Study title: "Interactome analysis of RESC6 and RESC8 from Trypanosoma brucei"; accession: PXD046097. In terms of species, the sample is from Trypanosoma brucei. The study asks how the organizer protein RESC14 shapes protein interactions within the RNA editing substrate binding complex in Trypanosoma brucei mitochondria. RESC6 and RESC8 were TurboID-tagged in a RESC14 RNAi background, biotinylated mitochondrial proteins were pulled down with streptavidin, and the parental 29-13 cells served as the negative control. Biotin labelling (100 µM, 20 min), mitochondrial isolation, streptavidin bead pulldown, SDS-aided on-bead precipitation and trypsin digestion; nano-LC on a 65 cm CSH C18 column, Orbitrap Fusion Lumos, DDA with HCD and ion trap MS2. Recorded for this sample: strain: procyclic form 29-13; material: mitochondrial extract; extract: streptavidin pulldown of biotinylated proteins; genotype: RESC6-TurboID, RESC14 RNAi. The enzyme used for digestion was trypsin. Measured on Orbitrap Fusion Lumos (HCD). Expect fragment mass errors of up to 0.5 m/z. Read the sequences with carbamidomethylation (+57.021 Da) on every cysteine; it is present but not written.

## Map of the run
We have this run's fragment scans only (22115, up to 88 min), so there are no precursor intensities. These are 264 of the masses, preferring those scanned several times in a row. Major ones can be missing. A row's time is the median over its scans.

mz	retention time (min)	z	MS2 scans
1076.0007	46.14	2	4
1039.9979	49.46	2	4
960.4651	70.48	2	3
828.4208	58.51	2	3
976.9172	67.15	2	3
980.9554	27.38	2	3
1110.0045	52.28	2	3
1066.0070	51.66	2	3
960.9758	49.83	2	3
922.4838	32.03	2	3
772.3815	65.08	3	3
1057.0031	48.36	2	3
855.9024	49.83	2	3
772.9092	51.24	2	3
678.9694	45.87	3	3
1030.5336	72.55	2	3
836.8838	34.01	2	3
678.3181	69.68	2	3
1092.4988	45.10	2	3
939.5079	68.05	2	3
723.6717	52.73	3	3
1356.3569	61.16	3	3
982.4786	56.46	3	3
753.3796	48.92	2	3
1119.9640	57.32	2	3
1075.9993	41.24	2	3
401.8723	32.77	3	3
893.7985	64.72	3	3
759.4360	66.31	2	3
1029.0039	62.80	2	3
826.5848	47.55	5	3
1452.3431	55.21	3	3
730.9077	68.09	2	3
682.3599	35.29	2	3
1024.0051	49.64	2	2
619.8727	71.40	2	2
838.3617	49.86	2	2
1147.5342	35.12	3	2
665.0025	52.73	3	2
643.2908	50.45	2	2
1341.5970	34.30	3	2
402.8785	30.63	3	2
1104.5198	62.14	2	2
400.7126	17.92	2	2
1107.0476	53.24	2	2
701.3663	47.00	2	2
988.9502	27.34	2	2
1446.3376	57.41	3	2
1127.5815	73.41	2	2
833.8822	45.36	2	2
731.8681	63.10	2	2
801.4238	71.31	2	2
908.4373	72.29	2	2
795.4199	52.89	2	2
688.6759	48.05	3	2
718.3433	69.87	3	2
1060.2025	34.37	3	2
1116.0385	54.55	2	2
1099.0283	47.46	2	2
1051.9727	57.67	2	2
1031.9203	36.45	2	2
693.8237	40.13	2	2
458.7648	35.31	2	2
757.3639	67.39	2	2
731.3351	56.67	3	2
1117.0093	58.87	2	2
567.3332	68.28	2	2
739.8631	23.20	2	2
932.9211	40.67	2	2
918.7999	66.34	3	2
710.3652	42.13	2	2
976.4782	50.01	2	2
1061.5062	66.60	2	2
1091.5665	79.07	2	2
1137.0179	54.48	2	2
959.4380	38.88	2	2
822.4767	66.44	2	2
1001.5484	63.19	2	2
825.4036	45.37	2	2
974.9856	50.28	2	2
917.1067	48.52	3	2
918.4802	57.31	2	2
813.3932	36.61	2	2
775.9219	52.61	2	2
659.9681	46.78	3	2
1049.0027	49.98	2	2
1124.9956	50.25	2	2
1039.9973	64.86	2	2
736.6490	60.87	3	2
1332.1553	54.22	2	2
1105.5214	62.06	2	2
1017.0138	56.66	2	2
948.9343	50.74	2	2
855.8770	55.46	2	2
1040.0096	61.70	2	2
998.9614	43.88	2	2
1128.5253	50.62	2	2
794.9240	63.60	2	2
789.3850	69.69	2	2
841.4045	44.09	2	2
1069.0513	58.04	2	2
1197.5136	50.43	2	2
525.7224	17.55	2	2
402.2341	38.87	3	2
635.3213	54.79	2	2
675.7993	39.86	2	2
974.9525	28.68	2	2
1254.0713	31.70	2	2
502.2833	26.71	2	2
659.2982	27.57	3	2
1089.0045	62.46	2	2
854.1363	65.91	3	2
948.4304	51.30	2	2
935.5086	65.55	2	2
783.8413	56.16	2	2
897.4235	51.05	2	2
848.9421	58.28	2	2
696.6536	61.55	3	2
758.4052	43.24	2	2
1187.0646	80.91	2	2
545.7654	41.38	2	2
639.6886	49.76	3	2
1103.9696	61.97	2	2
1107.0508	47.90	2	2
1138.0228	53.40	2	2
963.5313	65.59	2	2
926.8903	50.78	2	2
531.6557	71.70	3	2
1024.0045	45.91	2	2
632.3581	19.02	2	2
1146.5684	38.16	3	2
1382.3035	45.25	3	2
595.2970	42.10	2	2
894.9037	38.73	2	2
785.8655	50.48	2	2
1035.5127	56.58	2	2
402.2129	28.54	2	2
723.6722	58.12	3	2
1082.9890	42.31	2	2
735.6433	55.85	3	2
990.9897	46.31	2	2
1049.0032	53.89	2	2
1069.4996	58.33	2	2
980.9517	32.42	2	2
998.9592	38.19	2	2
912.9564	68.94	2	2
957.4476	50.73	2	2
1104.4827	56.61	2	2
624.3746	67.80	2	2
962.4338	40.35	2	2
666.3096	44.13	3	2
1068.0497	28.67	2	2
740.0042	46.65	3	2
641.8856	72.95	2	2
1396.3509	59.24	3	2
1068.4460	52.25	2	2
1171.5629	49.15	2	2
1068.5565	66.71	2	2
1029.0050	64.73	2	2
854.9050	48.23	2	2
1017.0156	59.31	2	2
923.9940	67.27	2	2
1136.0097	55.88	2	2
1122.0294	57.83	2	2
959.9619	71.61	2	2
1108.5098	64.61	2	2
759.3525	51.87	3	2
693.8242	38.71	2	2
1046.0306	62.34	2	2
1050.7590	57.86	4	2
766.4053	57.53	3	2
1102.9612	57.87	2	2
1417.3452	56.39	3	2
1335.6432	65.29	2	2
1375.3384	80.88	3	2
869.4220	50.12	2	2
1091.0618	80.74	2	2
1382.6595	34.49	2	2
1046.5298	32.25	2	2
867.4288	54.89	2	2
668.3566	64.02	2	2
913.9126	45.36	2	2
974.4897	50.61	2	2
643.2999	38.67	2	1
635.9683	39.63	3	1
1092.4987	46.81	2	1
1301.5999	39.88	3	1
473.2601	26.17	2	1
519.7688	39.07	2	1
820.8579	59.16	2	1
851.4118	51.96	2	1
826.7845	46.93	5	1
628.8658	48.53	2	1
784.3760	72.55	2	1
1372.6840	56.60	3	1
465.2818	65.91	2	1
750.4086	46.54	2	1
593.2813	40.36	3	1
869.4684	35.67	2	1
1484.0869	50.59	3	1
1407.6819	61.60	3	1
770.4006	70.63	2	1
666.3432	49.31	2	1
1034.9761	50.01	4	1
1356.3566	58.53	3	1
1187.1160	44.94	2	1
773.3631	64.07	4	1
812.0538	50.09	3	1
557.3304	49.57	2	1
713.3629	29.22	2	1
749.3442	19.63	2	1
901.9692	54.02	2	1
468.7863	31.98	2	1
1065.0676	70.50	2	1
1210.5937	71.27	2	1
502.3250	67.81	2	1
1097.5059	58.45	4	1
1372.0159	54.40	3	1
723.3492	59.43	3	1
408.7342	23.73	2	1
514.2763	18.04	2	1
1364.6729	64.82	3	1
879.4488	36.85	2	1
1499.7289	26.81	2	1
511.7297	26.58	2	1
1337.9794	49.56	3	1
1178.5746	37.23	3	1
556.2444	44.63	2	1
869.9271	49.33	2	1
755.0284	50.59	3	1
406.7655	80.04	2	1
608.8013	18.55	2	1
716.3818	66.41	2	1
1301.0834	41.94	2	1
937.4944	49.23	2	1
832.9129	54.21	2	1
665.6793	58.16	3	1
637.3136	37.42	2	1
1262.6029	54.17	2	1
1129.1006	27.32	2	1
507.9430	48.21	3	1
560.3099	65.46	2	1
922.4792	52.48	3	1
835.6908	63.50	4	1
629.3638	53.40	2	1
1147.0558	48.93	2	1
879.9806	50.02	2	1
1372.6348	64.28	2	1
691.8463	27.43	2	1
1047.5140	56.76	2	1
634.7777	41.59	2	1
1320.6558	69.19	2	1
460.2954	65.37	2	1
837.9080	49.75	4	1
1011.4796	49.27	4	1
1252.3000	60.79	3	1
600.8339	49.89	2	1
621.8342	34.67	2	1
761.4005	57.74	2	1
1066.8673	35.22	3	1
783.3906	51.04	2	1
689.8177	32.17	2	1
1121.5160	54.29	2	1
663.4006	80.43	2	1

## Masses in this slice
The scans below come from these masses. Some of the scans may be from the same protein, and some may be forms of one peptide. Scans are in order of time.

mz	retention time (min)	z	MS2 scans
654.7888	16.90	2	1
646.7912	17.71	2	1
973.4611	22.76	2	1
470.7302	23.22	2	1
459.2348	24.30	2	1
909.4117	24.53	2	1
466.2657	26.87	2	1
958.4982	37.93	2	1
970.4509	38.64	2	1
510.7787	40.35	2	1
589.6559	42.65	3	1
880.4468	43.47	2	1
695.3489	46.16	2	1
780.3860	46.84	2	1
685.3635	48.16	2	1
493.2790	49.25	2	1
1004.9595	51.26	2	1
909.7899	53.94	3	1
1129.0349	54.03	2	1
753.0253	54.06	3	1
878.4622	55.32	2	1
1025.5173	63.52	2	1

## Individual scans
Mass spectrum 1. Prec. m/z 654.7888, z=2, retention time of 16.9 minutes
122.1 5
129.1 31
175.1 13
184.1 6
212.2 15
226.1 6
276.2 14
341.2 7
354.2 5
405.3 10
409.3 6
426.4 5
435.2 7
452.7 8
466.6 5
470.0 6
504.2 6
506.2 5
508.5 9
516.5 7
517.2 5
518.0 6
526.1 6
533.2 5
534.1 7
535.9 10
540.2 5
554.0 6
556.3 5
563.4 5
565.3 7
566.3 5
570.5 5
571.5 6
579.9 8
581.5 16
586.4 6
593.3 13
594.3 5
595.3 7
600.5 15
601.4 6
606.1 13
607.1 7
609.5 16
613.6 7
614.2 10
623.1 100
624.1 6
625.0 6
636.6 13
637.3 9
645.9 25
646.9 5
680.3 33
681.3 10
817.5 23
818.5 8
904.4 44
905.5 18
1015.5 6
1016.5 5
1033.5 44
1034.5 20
ID: M(ox)KESHSSAMER (99%)
From: Enoyl-CoA hydratase/isomerase domain-containing protein (Tb11.01.1910, Q383R4)
Peak labels:
175.1 → y1
435.2 → y3
506.2 → y4
593.3 → y5
680.3 → y6
817.5 → y7
409.3 → y7 2+
904.4 → y8
452.7 → y8 2+
1033.5 → y9
581.5 → y10 2+
276.2 → b2
405.3 → b3
1015.5 → y9-H2O
508.5 → y9-H2O 2+
645.9 → parent-H2O 2+
594.3 → y5 13C
681.3 → y6 13C
818.5 → y7 13C
905.5 → y8 13C
1034.5 → y9 13C

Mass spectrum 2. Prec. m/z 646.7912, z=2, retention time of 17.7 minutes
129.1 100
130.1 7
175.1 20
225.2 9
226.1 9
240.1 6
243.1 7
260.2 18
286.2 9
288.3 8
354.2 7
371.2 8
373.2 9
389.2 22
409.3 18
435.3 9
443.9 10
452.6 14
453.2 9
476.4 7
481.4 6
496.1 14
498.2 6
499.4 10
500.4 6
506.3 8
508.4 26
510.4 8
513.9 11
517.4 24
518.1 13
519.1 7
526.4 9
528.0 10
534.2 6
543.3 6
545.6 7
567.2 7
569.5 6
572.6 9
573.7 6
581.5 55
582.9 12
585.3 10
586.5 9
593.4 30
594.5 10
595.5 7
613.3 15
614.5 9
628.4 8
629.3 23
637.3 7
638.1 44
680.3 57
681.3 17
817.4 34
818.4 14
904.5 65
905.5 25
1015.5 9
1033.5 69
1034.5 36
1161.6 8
Compared with scan 1, the neutral mass is about 16.00 Da lighter. The peaks in common include scan 1's y4, y5, y6, y7, y7 2+, y8, y9 and y10 2+. Moved by the same mass: that scan's b2 to 260.2, b3 to 389.2.
ID: MKESHSSAMER (99%)
From: Enoyl-CoA hydratase/isomerase domain-containing protein (Tb11.01.1910, Q383R4)
Peak labels:
175.1 → y1
435.3 → y3
506.3 → y4
593.4 → y5
680.3 → y6
817.4 → y7
409.3 → y7 2+
904.5 → y8
1033.5 → y9
517.4 → y9 2+
1161.6 → y10
581.5 → y10 2+
260.2 → b2
389.2 → b3
476.4 → b4
613.3 → b5
286.2 → y2-H2O
443.9 → y8-H2O 2+
1015.5 → y9-H2O
243.1 → b2-NH3
371.2 → b3-H2O
585.3 → a5
638.1 → parent-H2O 2+
594.5 → y5 13C
681.3 → y6 13C
818.4 → y7 13C
905.5 → y8 13C
1034.5 → y9 13C

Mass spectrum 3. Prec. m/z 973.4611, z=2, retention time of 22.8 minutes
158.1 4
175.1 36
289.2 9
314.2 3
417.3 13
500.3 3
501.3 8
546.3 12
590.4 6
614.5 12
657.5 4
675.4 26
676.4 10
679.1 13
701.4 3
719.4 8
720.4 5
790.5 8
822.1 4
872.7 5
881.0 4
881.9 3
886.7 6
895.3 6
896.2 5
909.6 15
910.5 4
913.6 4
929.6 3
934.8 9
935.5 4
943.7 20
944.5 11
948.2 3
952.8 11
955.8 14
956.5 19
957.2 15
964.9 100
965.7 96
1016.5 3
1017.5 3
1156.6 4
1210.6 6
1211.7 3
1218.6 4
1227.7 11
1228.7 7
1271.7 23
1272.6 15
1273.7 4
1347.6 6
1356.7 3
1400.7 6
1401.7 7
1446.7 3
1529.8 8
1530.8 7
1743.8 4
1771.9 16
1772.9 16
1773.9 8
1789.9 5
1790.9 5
ID: KGQFEEGHSRDEELER (99%)
From: Enoyl-CoA hydratase/isomerase domain-containing protein (Tb11.01.1910, Q383R4)
Peak labels:
175.1 → y1
417.3 → y3
546.3 → y4
675.4 → y5
790.5 → y6
1227.7 → y10
614.5 → y10 2+
1356.7 → y11
679.1 → y11 2+
881.0 → y14 2+
909.6 → y15 2+
314.2 → b3
590.4 → b5
719.4 → b6
913.6 → b8
1156.6 → b10
1271.7 → b11
1400.7 → b12
1529.8 → b13
1771.9 → b15
657.5 → y5-H2O
929.6 → y7-NH3
1016.5 → y8-NH3
1210.6 → y10-NH3
701.4 → b6-H2O
895.3 → b8-H2O
964.9 → parent-H2O 2+
676.4 → y5 13C
1211.7 → y10-NH3 13C
1228.7 → y10 13C
1272.6 → b11 13C
1401.7 → b12 13C
1530.8 → b13 13C
1772.9 → b15 13C

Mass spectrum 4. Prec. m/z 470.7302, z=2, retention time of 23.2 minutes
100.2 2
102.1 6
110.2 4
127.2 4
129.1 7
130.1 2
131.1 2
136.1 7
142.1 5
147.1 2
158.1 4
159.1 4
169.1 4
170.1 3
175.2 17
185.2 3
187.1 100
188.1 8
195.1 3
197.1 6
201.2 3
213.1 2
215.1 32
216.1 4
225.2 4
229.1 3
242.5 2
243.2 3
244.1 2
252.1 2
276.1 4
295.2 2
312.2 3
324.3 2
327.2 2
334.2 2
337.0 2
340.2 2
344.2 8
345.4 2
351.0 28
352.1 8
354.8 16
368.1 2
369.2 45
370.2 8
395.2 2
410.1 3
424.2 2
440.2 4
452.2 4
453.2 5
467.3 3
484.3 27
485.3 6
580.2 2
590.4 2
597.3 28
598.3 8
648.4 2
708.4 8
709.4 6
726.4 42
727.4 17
ID: DVEIDGHR (99%)
From: Enoyl-CoA hydratase/isomerase domain-containing protein (Tb11.01.1910, Q383R4)
Peak labels:
175.2 → y1
312.2 → y2
369.2 → y3
484.3 → y4
597.3 → y5
726.4 → y6
215.1 → b2
344.2 → b3
158.1 → y1-NH3
295.2 → y2-NH3
467.3 → y4-NH3
708.4 → y6-H2O
354.8 → y6-H2O 2+
197.1 → b2-H2O
187.1 → a2
110.2 → imm. H
370.2 → y3 13C
485.3 → y4 13C
598.3 → y5 13C
727.4 → y6 13C

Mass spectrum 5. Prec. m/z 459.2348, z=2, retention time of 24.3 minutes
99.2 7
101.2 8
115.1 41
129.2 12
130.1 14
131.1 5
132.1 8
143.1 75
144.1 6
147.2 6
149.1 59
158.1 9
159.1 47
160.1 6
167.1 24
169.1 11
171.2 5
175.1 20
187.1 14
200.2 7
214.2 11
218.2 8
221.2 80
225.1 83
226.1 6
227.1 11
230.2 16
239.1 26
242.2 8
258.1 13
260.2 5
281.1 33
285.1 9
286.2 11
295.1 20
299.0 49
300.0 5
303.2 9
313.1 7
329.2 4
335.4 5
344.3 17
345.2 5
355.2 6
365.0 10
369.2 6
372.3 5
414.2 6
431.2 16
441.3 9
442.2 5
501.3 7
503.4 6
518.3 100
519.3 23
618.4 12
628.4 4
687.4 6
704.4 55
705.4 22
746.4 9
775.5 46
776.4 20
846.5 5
ID: AAAWSQQR (99%)
From: Enoyl-CoA hydratase/isomerase domain-containing protein (Tb11.01.1910, Q383R4)
Peak labels:
175.1 → y1
303.2 → y2
431.2 → y3
518.3 → y4
704.4 → y5
775.5 → y6
846.5 → y7
143.1 → b2
214.2 → b3
158.1 → y1-NH3
285.1 → y2-H2O
286.2 → y2-NH3
414.2 → y3-NH3
501.3 → y4-NH3
687.4 → y5-NH3
115.1 → a2
372.3 → a4
159.1 → imm. W
519.3 → y4 13C
705.4 → y5 13C
776.4 → y6 13C

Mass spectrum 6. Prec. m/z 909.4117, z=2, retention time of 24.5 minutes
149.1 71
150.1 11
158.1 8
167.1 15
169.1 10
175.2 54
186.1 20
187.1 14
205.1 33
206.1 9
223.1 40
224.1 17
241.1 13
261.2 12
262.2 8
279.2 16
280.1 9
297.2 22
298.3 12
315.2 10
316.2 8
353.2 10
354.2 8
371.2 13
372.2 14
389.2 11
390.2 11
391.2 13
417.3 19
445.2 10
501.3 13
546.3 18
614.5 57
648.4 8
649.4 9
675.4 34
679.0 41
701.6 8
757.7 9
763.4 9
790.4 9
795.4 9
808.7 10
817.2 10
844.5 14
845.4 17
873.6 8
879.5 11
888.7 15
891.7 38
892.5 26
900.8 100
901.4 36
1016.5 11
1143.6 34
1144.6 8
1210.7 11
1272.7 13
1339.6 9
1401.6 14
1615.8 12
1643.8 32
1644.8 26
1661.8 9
Against scan 3, this peptide measures about 128.10 Da lighter. The peaks in common include that scan's y1, y3, y4, y5, y6, y10 2+ and y11 2+. Shifted by that mass: that scan's b3 to 186.1 (b2 here), b11 to 1143.6 (b10 here), b12 to 1272.7 (b11 here), b13 to 1401.6 (b12 here), b15 to 1643.8 (b14 here).
ID: GQFEEGHSRDEELER (99%)
From: Enoyl-CoA hydratase/isomerase domain-containing protein (Tb11.01.1910, Q383R4)
Peak labels:
175.2 → y1
417.3 → y3
546.3 → y4
675.4 → y5
790.4 → y6
614.5 → y10 2+
679.0 → y11 2+
817.2 → y13 2+
186.1 → b2
648.4 → b6
1143.6 → b10
1272.7 → b11
1401.6 → b12
701.6 → b12 2+
1643.8 → b14
1016.5 → y8-NH3
1210.7 → y10-NH3
1339.6 → y11-NH3
169.1 → b2-NH3
315.2 → b3-H2O
445.2 → b4-NH3
158.1 → a2 or y1-NH3
1615.8 → y13-NH3 or a14
900.8 → parent-H2O 2+
1144.6 → b10 13C
1644.8 → b14 13C

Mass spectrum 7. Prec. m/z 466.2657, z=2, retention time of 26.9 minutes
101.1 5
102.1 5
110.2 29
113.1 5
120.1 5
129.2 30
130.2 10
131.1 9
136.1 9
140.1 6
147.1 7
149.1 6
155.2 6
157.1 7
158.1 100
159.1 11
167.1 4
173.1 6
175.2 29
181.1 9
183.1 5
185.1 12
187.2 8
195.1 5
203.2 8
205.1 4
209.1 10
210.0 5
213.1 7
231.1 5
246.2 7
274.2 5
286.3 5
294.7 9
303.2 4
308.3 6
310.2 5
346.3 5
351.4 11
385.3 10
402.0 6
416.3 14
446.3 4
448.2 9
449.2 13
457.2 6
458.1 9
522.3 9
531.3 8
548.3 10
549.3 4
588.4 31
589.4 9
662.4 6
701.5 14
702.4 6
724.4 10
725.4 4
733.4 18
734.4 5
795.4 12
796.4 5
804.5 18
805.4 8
ID: ETLGDLKR (99%)
From: Uncharacterized protein (Tb10.61.0680, Q387U8)
Peak labels:
175.2 → y1
303.2 → y2
416.3 → y3
531.3 → y4
588.4 → y5
294.7 → y5 2+
701.5 → y6
351.4 → y6 2+
231.1 → b2
157.1 → y1-H2O
158.1 → y1-NH3
213.1 → b2-H2O
203.2 → a2
589.4 → y5 13C
702.4 → y6 13C

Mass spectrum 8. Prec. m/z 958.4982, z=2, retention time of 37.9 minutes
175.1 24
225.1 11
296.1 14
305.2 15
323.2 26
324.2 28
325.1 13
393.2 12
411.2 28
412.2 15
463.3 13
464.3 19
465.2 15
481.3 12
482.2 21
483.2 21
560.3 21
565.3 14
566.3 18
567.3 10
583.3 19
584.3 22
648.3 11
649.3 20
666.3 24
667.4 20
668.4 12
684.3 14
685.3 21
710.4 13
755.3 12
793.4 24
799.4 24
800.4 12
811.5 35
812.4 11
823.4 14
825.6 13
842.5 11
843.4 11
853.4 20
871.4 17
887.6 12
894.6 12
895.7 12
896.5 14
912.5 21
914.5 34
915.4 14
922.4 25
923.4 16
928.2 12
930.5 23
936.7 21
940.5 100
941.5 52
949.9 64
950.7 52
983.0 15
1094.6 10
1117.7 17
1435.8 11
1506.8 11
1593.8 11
ID: RSGPQGTDEVLQATTISR (90%)
From: Enoyl-CoA hydratase/isomerase domain-containing protein (Tb11.01.1910, Q383R4)
Peak labels:
175.1 → y1
648.3 → y6
1117.7 → y10
583.3 → b6
684.3 → b7
799.4 → b8
560.3 → y5-NH3
565.3 → b6-H2O
566.3 → b6-NH3
666.3 → b7-H2O
949.9 → parent-H2O 2+
800.4 → b8 13C

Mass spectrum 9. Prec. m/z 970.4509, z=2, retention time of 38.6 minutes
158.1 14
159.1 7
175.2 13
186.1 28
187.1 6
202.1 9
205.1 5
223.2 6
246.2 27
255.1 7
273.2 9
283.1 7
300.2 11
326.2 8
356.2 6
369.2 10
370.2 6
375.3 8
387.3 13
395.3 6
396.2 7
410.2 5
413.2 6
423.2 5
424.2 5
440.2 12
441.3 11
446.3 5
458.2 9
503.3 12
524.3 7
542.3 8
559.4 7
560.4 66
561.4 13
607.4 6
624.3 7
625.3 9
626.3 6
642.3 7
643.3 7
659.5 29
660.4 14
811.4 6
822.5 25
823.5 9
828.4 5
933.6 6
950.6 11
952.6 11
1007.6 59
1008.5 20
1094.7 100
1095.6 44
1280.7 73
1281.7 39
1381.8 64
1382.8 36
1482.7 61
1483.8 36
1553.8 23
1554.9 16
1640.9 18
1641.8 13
ID: unidentified

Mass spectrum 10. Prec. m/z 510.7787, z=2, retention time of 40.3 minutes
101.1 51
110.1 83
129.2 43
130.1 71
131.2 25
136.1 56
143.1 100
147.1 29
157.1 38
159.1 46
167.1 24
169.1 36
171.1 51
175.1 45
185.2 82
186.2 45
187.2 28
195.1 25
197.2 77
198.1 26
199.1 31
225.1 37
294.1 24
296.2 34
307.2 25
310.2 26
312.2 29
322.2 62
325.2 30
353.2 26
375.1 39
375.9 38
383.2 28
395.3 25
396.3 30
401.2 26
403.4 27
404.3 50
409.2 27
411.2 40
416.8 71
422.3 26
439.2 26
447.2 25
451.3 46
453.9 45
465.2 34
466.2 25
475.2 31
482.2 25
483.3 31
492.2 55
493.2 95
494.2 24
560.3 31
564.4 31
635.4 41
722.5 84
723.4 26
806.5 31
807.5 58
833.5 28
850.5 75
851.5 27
ID: AVQSALEFR (99%)
From: RanBP2-type domain-containing protein (30M24.105, Q586T3)
Peak labels:
175.1 → y1
322.2 → y2
451.3 → y3
564.4 → y4
635.4 → y5
722.5 → y6
850.5 → y7
171.1 → b2
157.1 → y1-H2O
833.5 → y7-NH3
439.2 → b5-H2O
143.1 → a2
723.4 → y6 13C
851.5 → y7 13C

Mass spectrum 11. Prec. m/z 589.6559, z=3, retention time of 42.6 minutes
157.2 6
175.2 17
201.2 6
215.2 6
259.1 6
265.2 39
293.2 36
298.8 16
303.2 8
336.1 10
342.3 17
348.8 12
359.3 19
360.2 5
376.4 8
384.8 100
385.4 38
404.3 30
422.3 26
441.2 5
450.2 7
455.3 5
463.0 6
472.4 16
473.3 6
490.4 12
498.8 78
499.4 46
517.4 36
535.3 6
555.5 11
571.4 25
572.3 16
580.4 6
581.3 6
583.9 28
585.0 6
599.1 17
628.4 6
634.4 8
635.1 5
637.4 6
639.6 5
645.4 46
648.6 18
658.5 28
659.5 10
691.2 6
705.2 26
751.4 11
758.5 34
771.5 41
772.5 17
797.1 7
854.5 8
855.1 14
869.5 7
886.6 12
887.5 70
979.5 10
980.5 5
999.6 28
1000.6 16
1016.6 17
ID: RRPGEGDIDLSVLPSR (99%)
From: Enoyl-CoA hydratase/isomerase domain-containing protein (Tb11.01.1910, Q383R4)
Peak labels:
175.2 → y1
359.3 → y3
472.4 → y4
571.4 → y5
658.5 → y6
771.5 → y7
886.6 → y8
999.6 → y9
298.8 → b5 2+
384.8 → b7 2+
441.2 → b8 2+
498.8 → b9 2+
555.5 → b10 2+
599.1 → b11 2+
648.6 → b12 2+
705.2 → b13 2+
342.3 → y3-NH3
455.3 → y4-NH3
869.5 → y8-NH3
751.4 → b7-NH3
979.5 → b9-NH3
583.9 → parent-H2O 3+
360.2 → y3 13C
473.3 → y4 13C
659.5 → y6 13C
772.5 → y7 13C
980.5 → b9-NH3 13C
1000.6 → y9 13C

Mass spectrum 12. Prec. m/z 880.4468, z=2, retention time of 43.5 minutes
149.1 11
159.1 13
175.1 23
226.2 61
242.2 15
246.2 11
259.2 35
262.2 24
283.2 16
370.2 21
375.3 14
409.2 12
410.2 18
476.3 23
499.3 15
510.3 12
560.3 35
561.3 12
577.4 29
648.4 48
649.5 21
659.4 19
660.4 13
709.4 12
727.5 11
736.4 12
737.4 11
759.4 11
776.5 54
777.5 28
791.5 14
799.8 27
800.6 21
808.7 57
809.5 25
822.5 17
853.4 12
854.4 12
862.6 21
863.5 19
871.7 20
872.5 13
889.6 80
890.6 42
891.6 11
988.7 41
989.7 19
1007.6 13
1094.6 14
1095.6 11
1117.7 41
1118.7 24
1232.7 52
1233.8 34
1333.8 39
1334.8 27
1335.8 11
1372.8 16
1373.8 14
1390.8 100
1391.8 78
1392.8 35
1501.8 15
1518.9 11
Relative to scan 8, the neutral mass is about 156.10 Da lighter. Recurring here: scan 8's y1, y6 and y10.
ID: SGPQGTDEVLQATTISR (99%)
From: Enoyl-CoA hydratase/isomerase domain-containing protein (Tb11.01.1910, Q383R4)
Peak labels:
175.1 → y1
262.2 → y2
375.3 → y3
476.3 → y4
577.4 → y5
648.4 → y6
776.5 → y7
889.6 → y8
988.7 → y9
1117.7 → y10
1232.7 → y11
1333.8 → y12
1390.8 → y13
1518.9 → y14
808.7 → y15 2+
242.2 → b3
370.2 → b4
759.4 → y7-NH3
1372.8 → y13-H2O
1501.8 → y14-NH3
409.2 → b5-H2O
410.2 → b5-NH3
510.3 → b6-H2O
853.4 → b9-H2O
854.4 → b9-NH3
1094.6 → b11-H2O
871.7 → parent-H2O 2+
649.5 → y6 13C
777.5 → y7 13C
890.6 → y8 13C
989.7 → y9 13C
1118.7 → y10 13C
1233.8 → y11 13C
1334.8 → y12 13C
1391.8 → y13 13C

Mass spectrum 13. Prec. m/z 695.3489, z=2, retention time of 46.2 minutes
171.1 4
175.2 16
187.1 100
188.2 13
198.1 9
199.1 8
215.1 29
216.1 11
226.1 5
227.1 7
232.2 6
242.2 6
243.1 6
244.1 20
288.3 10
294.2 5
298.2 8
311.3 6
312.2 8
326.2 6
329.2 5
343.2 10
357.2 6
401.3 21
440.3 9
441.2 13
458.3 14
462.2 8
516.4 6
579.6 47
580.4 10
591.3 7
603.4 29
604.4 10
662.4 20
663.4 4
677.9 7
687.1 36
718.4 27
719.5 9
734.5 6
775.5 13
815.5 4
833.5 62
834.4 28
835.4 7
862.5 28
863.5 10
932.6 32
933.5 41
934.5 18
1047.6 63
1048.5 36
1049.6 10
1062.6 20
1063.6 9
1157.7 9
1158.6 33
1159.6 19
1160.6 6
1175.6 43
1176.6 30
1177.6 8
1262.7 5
ID: TLQDVDDSDILR (99%)
From: Enoyl-CoA hydratase/isomerase domain-containing protein (Tb11.01.1910, Q383R4)
Peak labels:
175.2 → y1
288.3 → y2
401.3 → y3
516.4 → y4
603.4 → y5
718.4 → y6
833.5 → y7
932.6 → y8
1047.6 → y9
1175.6 → y10
215.1 → b2
343.2 → b3
458.3 → b4
815.5 → y7-H2O
1157.7 → y10-H2O
1158.6 → y10-NH3
579.6 → y10-H2O 2+
326.2 → b3-NH3
440.3 → b4-H2O
441.2 → b4-NH3
187.1 → a2
604.4 → y5 13C
719.5 → y6 13C
834.4 → y7 13C
1048.5 → y9 13C
1159.6 → y10-NH3 13C
1176.6 → y10 13C

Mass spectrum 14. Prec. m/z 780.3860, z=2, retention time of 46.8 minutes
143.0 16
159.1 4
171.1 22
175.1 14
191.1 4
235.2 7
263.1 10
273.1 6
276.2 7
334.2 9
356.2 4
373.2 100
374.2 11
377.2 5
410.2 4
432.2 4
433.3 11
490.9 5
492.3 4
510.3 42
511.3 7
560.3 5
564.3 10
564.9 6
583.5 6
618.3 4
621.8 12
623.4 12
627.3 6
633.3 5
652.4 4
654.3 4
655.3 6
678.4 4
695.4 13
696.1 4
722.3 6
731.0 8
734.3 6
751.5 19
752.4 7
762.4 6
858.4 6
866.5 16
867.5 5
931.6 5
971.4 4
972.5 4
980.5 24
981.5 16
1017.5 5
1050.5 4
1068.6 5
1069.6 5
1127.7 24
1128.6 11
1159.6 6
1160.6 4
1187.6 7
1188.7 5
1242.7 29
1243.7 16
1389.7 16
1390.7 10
ID: VAFDFNDQLHPTR (99%)
From: Enoyl-CoA hydratase/isomerase domain-containing protein (Tb11.01.1910, Q383R4)
Peak labels:
175.1 → y1
276.2 → y2
373.2 → y3
510.3 → y4
623.4 → y5
751.5 → y6
866.5 → y7
980.5 → y8
490.9 → y8 2+
1127.7 → y9
564.3 → y9 2+
1242.7 → y10
621.8 → y10 2+
1389.7 → y11
695.4 → y11 2+
731.0 → y12 2+
171.1 → b2
433.3 → b4
1050.5 → b9
1187.6 → b10
356.2 → y3-NH3
492.3 → y4-H2O
143.0 → a2
1159.6 → a10
374.2 → y3 13C
511.3 → y4 13C
752.4 → y6 13C
867.5 → y7 13C
981.5 → y8 13C
1128.6 → y9 13C
1188.7 → b10 13C
1243.7 → y10 13C
1390.7 → y11 13C

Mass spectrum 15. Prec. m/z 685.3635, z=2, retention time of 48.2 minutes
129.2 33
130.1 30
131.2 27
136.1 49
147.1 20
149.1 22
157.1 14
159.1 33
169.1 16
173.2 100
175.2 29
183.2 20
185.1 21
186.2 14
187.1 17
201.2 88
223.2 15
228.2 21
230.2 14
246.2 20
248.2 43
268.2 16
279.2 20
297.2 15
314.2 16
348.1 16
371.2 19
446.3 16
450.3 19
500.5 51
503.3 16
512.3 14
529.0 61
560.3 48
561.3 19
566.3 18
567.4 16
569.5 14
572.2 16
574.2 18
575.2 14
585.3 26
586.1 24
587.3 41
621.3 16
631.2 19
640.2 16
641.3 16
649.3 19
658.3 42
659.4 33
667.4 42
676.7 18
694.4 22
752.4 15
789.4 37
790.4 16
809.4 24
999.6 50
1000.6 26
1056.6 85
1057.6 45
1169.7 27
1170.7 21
ID: SLLGPLMAHSDTK (99%)
From: Enoyl-CoA hydratase/isomerase domain-containing protein (Tb11.01.1910, Q383R4)
Peak labels:
147.1 → y1
248.2 → y2
587.3 → y5
658.3 → y6
789.4 → y7
999.6 → y9
500.5 → y9 2+
1056.6 → y10
529.0 → y10 2+
1169.7 → y11
585.3 → y11 2+
201.2 → b2
314.2 → b3
371.2 → b4
129.2 → y1-H2O
230.2 → y2-H2O
641.3 → y6-NH3
183.2 → b2-H2O
694.4 → b7-H2O
173.2 → a2
450.3 → y4 or b5-H2O
676.7 → parent-H2O 2+
790.4 → y7 13C
1000.6 → y9 13C
1057.6 → y10 13C
1170.7 → y11 13C

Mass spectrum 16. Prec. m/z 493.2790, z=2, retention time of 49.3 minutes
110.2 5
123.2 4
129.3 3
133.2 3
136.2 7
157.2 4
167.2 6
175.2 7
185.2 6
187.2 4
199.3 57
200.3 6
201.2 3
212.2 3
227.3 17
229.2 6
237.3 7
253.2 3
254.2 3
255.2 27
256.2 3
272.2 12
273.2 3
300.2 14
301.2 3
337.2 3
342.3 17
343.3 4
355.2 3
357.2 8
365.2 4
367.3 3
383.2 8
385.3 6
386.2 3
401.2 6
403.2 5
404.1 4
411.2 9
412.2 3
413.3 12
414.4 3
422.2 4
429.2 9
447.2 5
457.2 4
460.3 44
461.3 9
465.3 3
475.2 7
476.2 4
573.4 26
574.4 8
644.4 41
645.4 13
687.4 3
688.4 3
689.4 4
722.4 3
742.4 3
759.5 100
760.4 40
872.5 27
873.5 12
ID: ILDALGMPR (99%)
From: Enoyl-CoA hydratase/isomerase domain-containing protein (Tb11.01.1910, Q383R4)
Peak labels:
175.2 → y1
272.2 → y2
403.2 → y3
460.3 → y4
573.4 → y5
644.4 → y6
759.5 → y7
872.5 → y8
227.3 → b2
342.3 → b3
413.3 → b4
157.2 → y1-H2O
255.2 → y2-NH3
742.4 → y7-NH3
199.3 → a2
414.4 → b4 13C
461.3 → y4 13C
574.4 → y5 13C
645.4 → y6 13C
760.4 → y7 13C
873.5 → y8 13C

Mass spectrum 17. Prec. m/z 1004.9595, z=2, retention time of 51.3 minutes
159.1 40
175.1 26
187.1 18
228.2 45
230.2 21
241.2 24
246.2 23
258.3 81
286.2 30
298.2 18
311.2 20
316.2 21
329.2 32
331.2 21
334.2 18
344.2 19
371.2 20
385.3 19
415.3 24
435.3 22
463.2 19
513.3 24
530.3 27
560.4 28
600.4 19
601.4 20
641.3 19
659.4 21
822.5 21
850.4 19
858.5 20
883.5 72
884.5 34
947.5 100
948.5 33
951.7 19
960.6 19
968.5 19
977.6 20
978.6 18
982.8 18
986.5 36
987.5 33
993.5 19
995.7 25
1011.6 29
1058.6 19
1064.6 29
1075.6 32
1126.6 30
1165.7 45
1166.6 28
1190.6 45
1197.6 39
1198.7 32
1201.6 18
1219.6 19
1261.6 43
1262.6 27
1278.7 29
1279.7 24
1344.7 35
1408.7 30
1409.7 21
ID: WVEDAFADQPSVNDIM(ox)R (99%)
From: Enoyl-CoA hydratase/isomerase domain-containing protein (Tb11.01.1910, Q383R4)
Peak labels:
175.1 → y1
435.3 → y3
850.4 → y7
947.5 → y8
1075.6 → y9
1190.6 → y10
1261.6 → y11
1408.7 → y12
286.2 → b2
415.3 → b3
530.3 → b4
601.4 → b5
1058.6 → y9-NH3
513.3 → b4-NH3
258.3 → a2
948.5 → y8 13C
1262.6 → y11 13C
1409.7 → y12 13C

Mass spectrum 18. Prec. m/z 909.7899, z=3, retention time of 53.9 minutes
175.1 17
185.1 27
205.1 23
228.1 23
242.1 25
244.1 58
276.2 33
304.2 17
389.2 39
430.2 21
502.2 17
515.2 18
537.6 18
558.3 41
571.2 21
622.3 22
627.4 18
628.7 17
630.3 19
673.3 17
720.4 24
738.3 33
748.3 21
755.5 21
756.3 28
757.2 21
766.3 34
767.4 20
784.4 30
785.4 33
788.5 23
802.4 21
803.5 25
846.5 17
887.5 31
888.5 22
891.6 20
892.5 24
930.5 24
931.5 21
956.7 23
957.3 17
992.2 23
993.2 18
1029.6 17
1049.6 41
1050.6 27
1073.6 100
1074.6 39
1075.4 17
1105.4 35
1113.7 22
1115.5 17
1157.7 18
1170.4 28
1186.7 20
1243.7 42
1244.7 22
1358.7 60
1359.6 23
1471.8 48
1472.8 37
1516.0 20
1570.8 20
ID: LAGM(ox)LQDAGGVQVLDGLGEVDDKGEPK (99%)
From: Enoyl-CoA hydratase/isomerase domain-containing protein (Tb11.01.1910, Q383R4)
Peak labels:
244.1 → y2
430.2 → y4
558.3 → y5
673.3 → y6
788.5 → y7
887.5 → y8
1073.6 → y10
1186.7 → y11
622.3 → y12 2+
1358.7 → y13
1471.8 → y14
1570.8 → y15
956.7 → y19 2+
992.2 → y20 2+
1049.6 → y21 2+
1113.7 → y22 2+
1170.4 → y23 2+
185.1 → b2
242.1 → b3
389.2 → b4
502.2 → b5
630.3 → b6
930.5 → b10
1029.6 → b11
1157.7 → b12
628.7 → b13 2+
1243.7 → y12 or y24 2+
888.5 → y8 13C
1074.6 → y10 13C
1359.6 → y13 13C
1472.8 → y14 13C

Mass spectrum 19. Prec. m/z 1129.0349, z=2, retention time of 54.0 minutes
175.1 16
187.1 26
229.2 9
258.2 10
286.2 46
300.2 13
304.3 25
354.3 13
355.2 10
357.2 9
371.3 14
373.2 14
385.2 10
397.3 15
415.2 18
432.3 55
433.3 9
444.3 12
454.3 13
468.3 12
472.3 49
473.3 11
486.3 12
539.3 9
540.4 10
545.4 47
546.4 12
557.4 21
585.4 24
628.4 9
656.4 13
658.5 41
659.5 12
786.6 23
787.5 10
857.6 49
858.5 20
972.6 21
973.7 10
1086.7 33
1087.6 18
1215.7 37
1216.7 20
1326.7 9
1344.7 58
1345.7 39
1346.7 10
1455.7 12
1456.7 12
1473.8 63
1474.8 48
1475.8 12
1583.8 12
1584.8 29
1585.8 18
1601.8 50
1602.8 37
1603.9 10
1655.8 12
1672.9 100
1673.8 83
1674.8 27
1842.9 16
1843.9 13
ID: DAVEGIAQEEENDAQLLQER (99%)
From: Enoyl-CoA hydratase/isomerase domain-containing protein (Tb11.01.1910, Q383R4)
Peak labels:
175.1 → y1
304.3 → y2
432.3 → y3
545.4 → y4
658.5 → y5
786.6 → y6
857.6 → y7
972.6 → y8
1086.7 → y9
1215.7 → y10
1344.7 → y11
1473.8 → y12
1601.8 → y13
1672.9 → y14
1842.9 → y16
187.1 → b2
286.2 → b3
415.2 → b4
472.3 → b5
585.4 → b6
656.4 → b7
1326.7 → y11-H2O
1455.7 → y12-H2O
1456.7 → y12-NH3
1583.8 → y13-H2O
1584.8 → y13-NH3
1655.8 → y14-NH3
397.3 → b4-H2O
454.3 → b5-H2O
258.2 → a3
444.3 → a5
557.4 → a6
628.4 → a7
433.3 → y3 13C
473.3 → b5 13C
546.4 → y4 13C
659.5 → y5 13C
787.5 → y6 13C
858.5 → y7 13C
973.7 → y8 13C
1087.6 → y9 13C
1216.7 → y10 13C
1345.7 → y11 13C
1474.8 → y12 13C
1585.8 → y13-NH3 13C
1602.8 → y13 13C
1673.8 → y14 13C
1843.9 → y16 13C

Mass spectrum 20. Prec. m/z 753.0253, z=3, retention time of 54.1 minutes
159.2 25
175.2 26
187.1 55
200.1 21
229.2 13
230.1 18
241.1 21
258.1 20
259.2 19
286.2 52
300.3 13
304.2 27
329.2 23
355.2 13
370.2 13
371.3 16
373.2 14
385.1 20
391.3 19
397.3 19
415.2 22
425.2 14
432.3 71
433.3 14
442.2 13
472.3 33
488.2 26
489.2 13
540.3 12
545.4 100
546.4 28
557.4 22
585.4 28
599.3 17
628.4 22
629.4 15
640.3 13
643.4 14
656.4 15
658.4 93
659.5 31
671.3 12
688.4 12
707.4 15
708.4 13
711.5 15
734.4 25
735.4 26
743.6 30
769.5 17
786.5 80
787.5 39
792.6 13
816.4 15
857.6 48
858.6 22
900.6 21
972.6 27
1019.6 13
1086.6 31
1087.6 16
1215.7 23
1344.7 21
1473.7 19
Same neutral mass as scan 19, in a different charge state and at about the same time. Recurring here: scan 19's y5, y6, y7, y8, y9, y10, y11 and y12.
ID: DAVEGIAQEEENDAQLLQER (99%)
From: Enoyl-CoA hydratase/isomerase domain-containing protein (Tb11.01.1910, Q383R4)
Peak labels:
175.2 → y1
304.2 → y2
432.3 → y3
545.4 → y4
658.4 → y5
786.5 → y6
857.6 → y7
972.6 → y8
1086.6 → y9
1215.7 → y10
1344.7 → y11
1473.7 → y12
187.1 → b2
286.2 → b3
415.2 → b4
472.3 → b5
585.4 → b6
656.4 → b7
643.4 → b12 2+
769.5 → y6-NH3
792.6 → y13-H2O 2+
397.3 → b4-H2O
159.2 → a2
258.1 → a3
557.4 → a6
628.4 → a7
433.3 → y3 13C
546.4 → y4 13C
659.5 → y5 13C
787.5 → y6 13C
858.6 → y7 13C
1087.6 → y9 13C

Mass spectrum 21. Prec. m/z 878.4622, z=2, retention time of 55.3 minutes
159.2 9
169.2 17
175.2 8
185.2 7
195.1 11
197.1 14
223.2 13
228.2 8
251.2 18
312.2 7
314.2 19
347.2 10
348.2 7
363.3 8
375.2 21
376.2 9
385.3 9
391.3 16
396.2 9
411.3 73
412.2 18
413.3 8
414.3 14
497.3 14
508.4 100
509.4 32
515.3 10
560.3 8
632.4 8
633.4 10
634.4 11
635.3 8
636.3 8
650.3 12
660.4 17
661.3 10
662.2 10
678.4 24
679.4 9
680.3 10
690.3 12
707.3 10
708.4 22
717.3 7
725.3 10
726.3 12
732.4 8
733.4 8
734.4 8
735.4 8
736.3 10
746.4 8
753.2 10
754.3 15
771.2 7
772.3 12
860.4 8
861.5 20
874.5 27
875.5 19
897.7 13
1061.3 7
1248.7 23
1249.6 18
ID: HIYTYPVPYNPPPVV (99%)
From: Cilia-and flagella-associated protein 96 (Tb11.01.4030, Q382W0)
Peak labels:
314.2 → y3
411.3 → y4
508.4 → y5
251.2 → b2
414.3 → b3
515.3 → b4
678.4 → b5
874.5 → b7
1248.7 → b10
396.2 → b3-H2O
497.3 → b4-H2O
660.4 → b5-H2O
223.2 → a2
650.3 → a5
412.2 → y4 13C
509.4 → y5 13C
679.4 → b5 13C
875.5 → b7 13C
1249.6 → b10 13C

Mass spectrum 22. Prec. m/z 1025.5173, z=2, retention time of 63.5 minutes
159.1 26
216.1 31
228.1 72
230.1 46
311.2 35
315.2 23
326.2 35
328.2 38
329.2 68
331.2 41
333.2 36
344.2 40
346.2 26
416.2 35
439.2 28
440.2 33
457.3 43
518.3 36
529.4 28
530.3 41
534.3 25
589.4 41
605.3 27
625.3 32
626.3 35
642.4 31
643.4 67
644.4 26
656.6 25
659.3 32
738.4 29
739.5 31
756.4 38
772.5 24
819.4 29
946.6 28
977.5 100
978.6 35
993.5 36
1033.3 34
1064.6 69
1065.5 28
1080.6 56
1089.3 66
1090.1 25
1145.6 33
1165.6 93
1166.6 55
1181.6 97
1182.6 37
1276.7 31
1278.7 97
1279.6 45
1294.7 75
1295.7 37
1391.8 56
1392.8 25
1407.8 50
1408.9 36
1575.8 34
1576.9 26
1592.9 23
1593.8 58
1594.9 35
ID: no reliable match

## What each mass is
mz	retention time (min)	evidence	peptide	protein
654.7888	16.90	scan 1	M(ox)KESHSSAMER	Enoyl-CoA hydratase/isomerase domain-containing protein (Q383R4)
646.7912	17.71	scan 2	MKESHSSAMER	Enoyl-CoA hydratase/isomerase domain-containing protein (Q383R4)
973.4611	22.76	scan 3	KGQFEEGHSRDEELER	Enoyl-CoA hydratase/isomerase domain-containing protein (Q383R4)
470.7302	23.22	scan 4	DVEIDGHR	Enoyl-CoA hydratase/isomerase domain-containing protein (Q383R4)
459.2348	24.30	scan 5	AAAWSQQR	Enoyl-CoA hydratase/isomerase domain-containing protein (Q383R4)
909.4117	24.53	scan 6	GQFEEGHSRDEELER	Enoyl-CoA hydratase/isomerase domain-containing protein (Q383R4)
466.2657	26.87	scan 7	ETLGDLKR	Uncharacterized protein (Q387U8)
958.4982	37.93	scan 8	RSGPQGTDEVLQATTISR	Enoyl-CoA hydratase/isomerase domain-containing protein (Q383R4)
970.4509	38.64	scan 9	no label	-
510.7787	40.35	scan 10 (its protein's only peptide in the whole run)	AVQSALEFR	30M24.105 (rests on one peptide)
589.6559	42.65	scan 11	RRPGEGDIDLSVLPSR	Enoyl-CoA hydratase/isomerase domain-containing protein (Q383R4)
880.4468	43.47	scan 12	SGPQGTDEVLQATTISR	Enoyl-CoA hydratase/isomerase domain-containing protein (Q383R4)
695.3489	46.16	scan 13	TLQDVDDSDILR	Enoyl-CoA hydratase/isomerase domain-containing protein (Q383R4)
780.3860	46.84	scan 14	VAFDFNDQLHPTR	Enoyl-CoA hydratase/isomerase domain-containing protein (Q383R4)
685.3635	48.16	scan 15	SLLGPLMAHSDTK	Enoyl-CoA hydratase/isomerase domain-containing protein (Q383R4)
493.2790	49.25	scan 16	ILDALGMPR	Enoyl-CoA hydratase/isomerase domain-containing protein (Q383R4)
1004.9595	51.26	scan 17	WVEDAFADQPSVNDIM(ox)R	Enoyl-CoA hydratase/isomerase domain-containing protein (Q383R4)
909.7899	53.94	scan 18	LAGM(ox)LQDAGGVQVLDGLGEVDDKGEPK	Enoyl-CoA hydratase/isomerase domain-containing protein (Q383R4)
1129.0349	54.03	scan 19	DAVEGIAQEEENDAQLLQER	Enoyl-CoA hydratase/isomerase domain-containing protein (Q383R4)
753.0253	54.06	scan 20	DAVEGIAQEEENDAQLLQER	Enoyl-CoA hydratase/isomerase domain-containing protein (Q383R4)
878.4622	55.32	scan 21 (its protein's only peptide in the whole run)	HIYTYPVPYNPPPVV	Cilia-and flagella-associated protein 96 (Q382W0) (rests on one peptide)
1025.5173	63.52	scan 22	no label	-

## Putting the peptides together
- Scans 1, 2, 3, 4, 5, 6, 8, 11, 12, 13, 14, 15, 16, 17, 18, 19 and 20: 15 peptides of Enoyl-CoA hydratase/isomerase domain-containing protein (Tb11.01.1910, Q383R4). These scans cover residues 99-111, 174-202, 531-541, 551-567, 656-663, 706-723, 728-736, 899-906, 917-928, 955-981, 1052-1071 and 1139-1154 of its 1211 residues.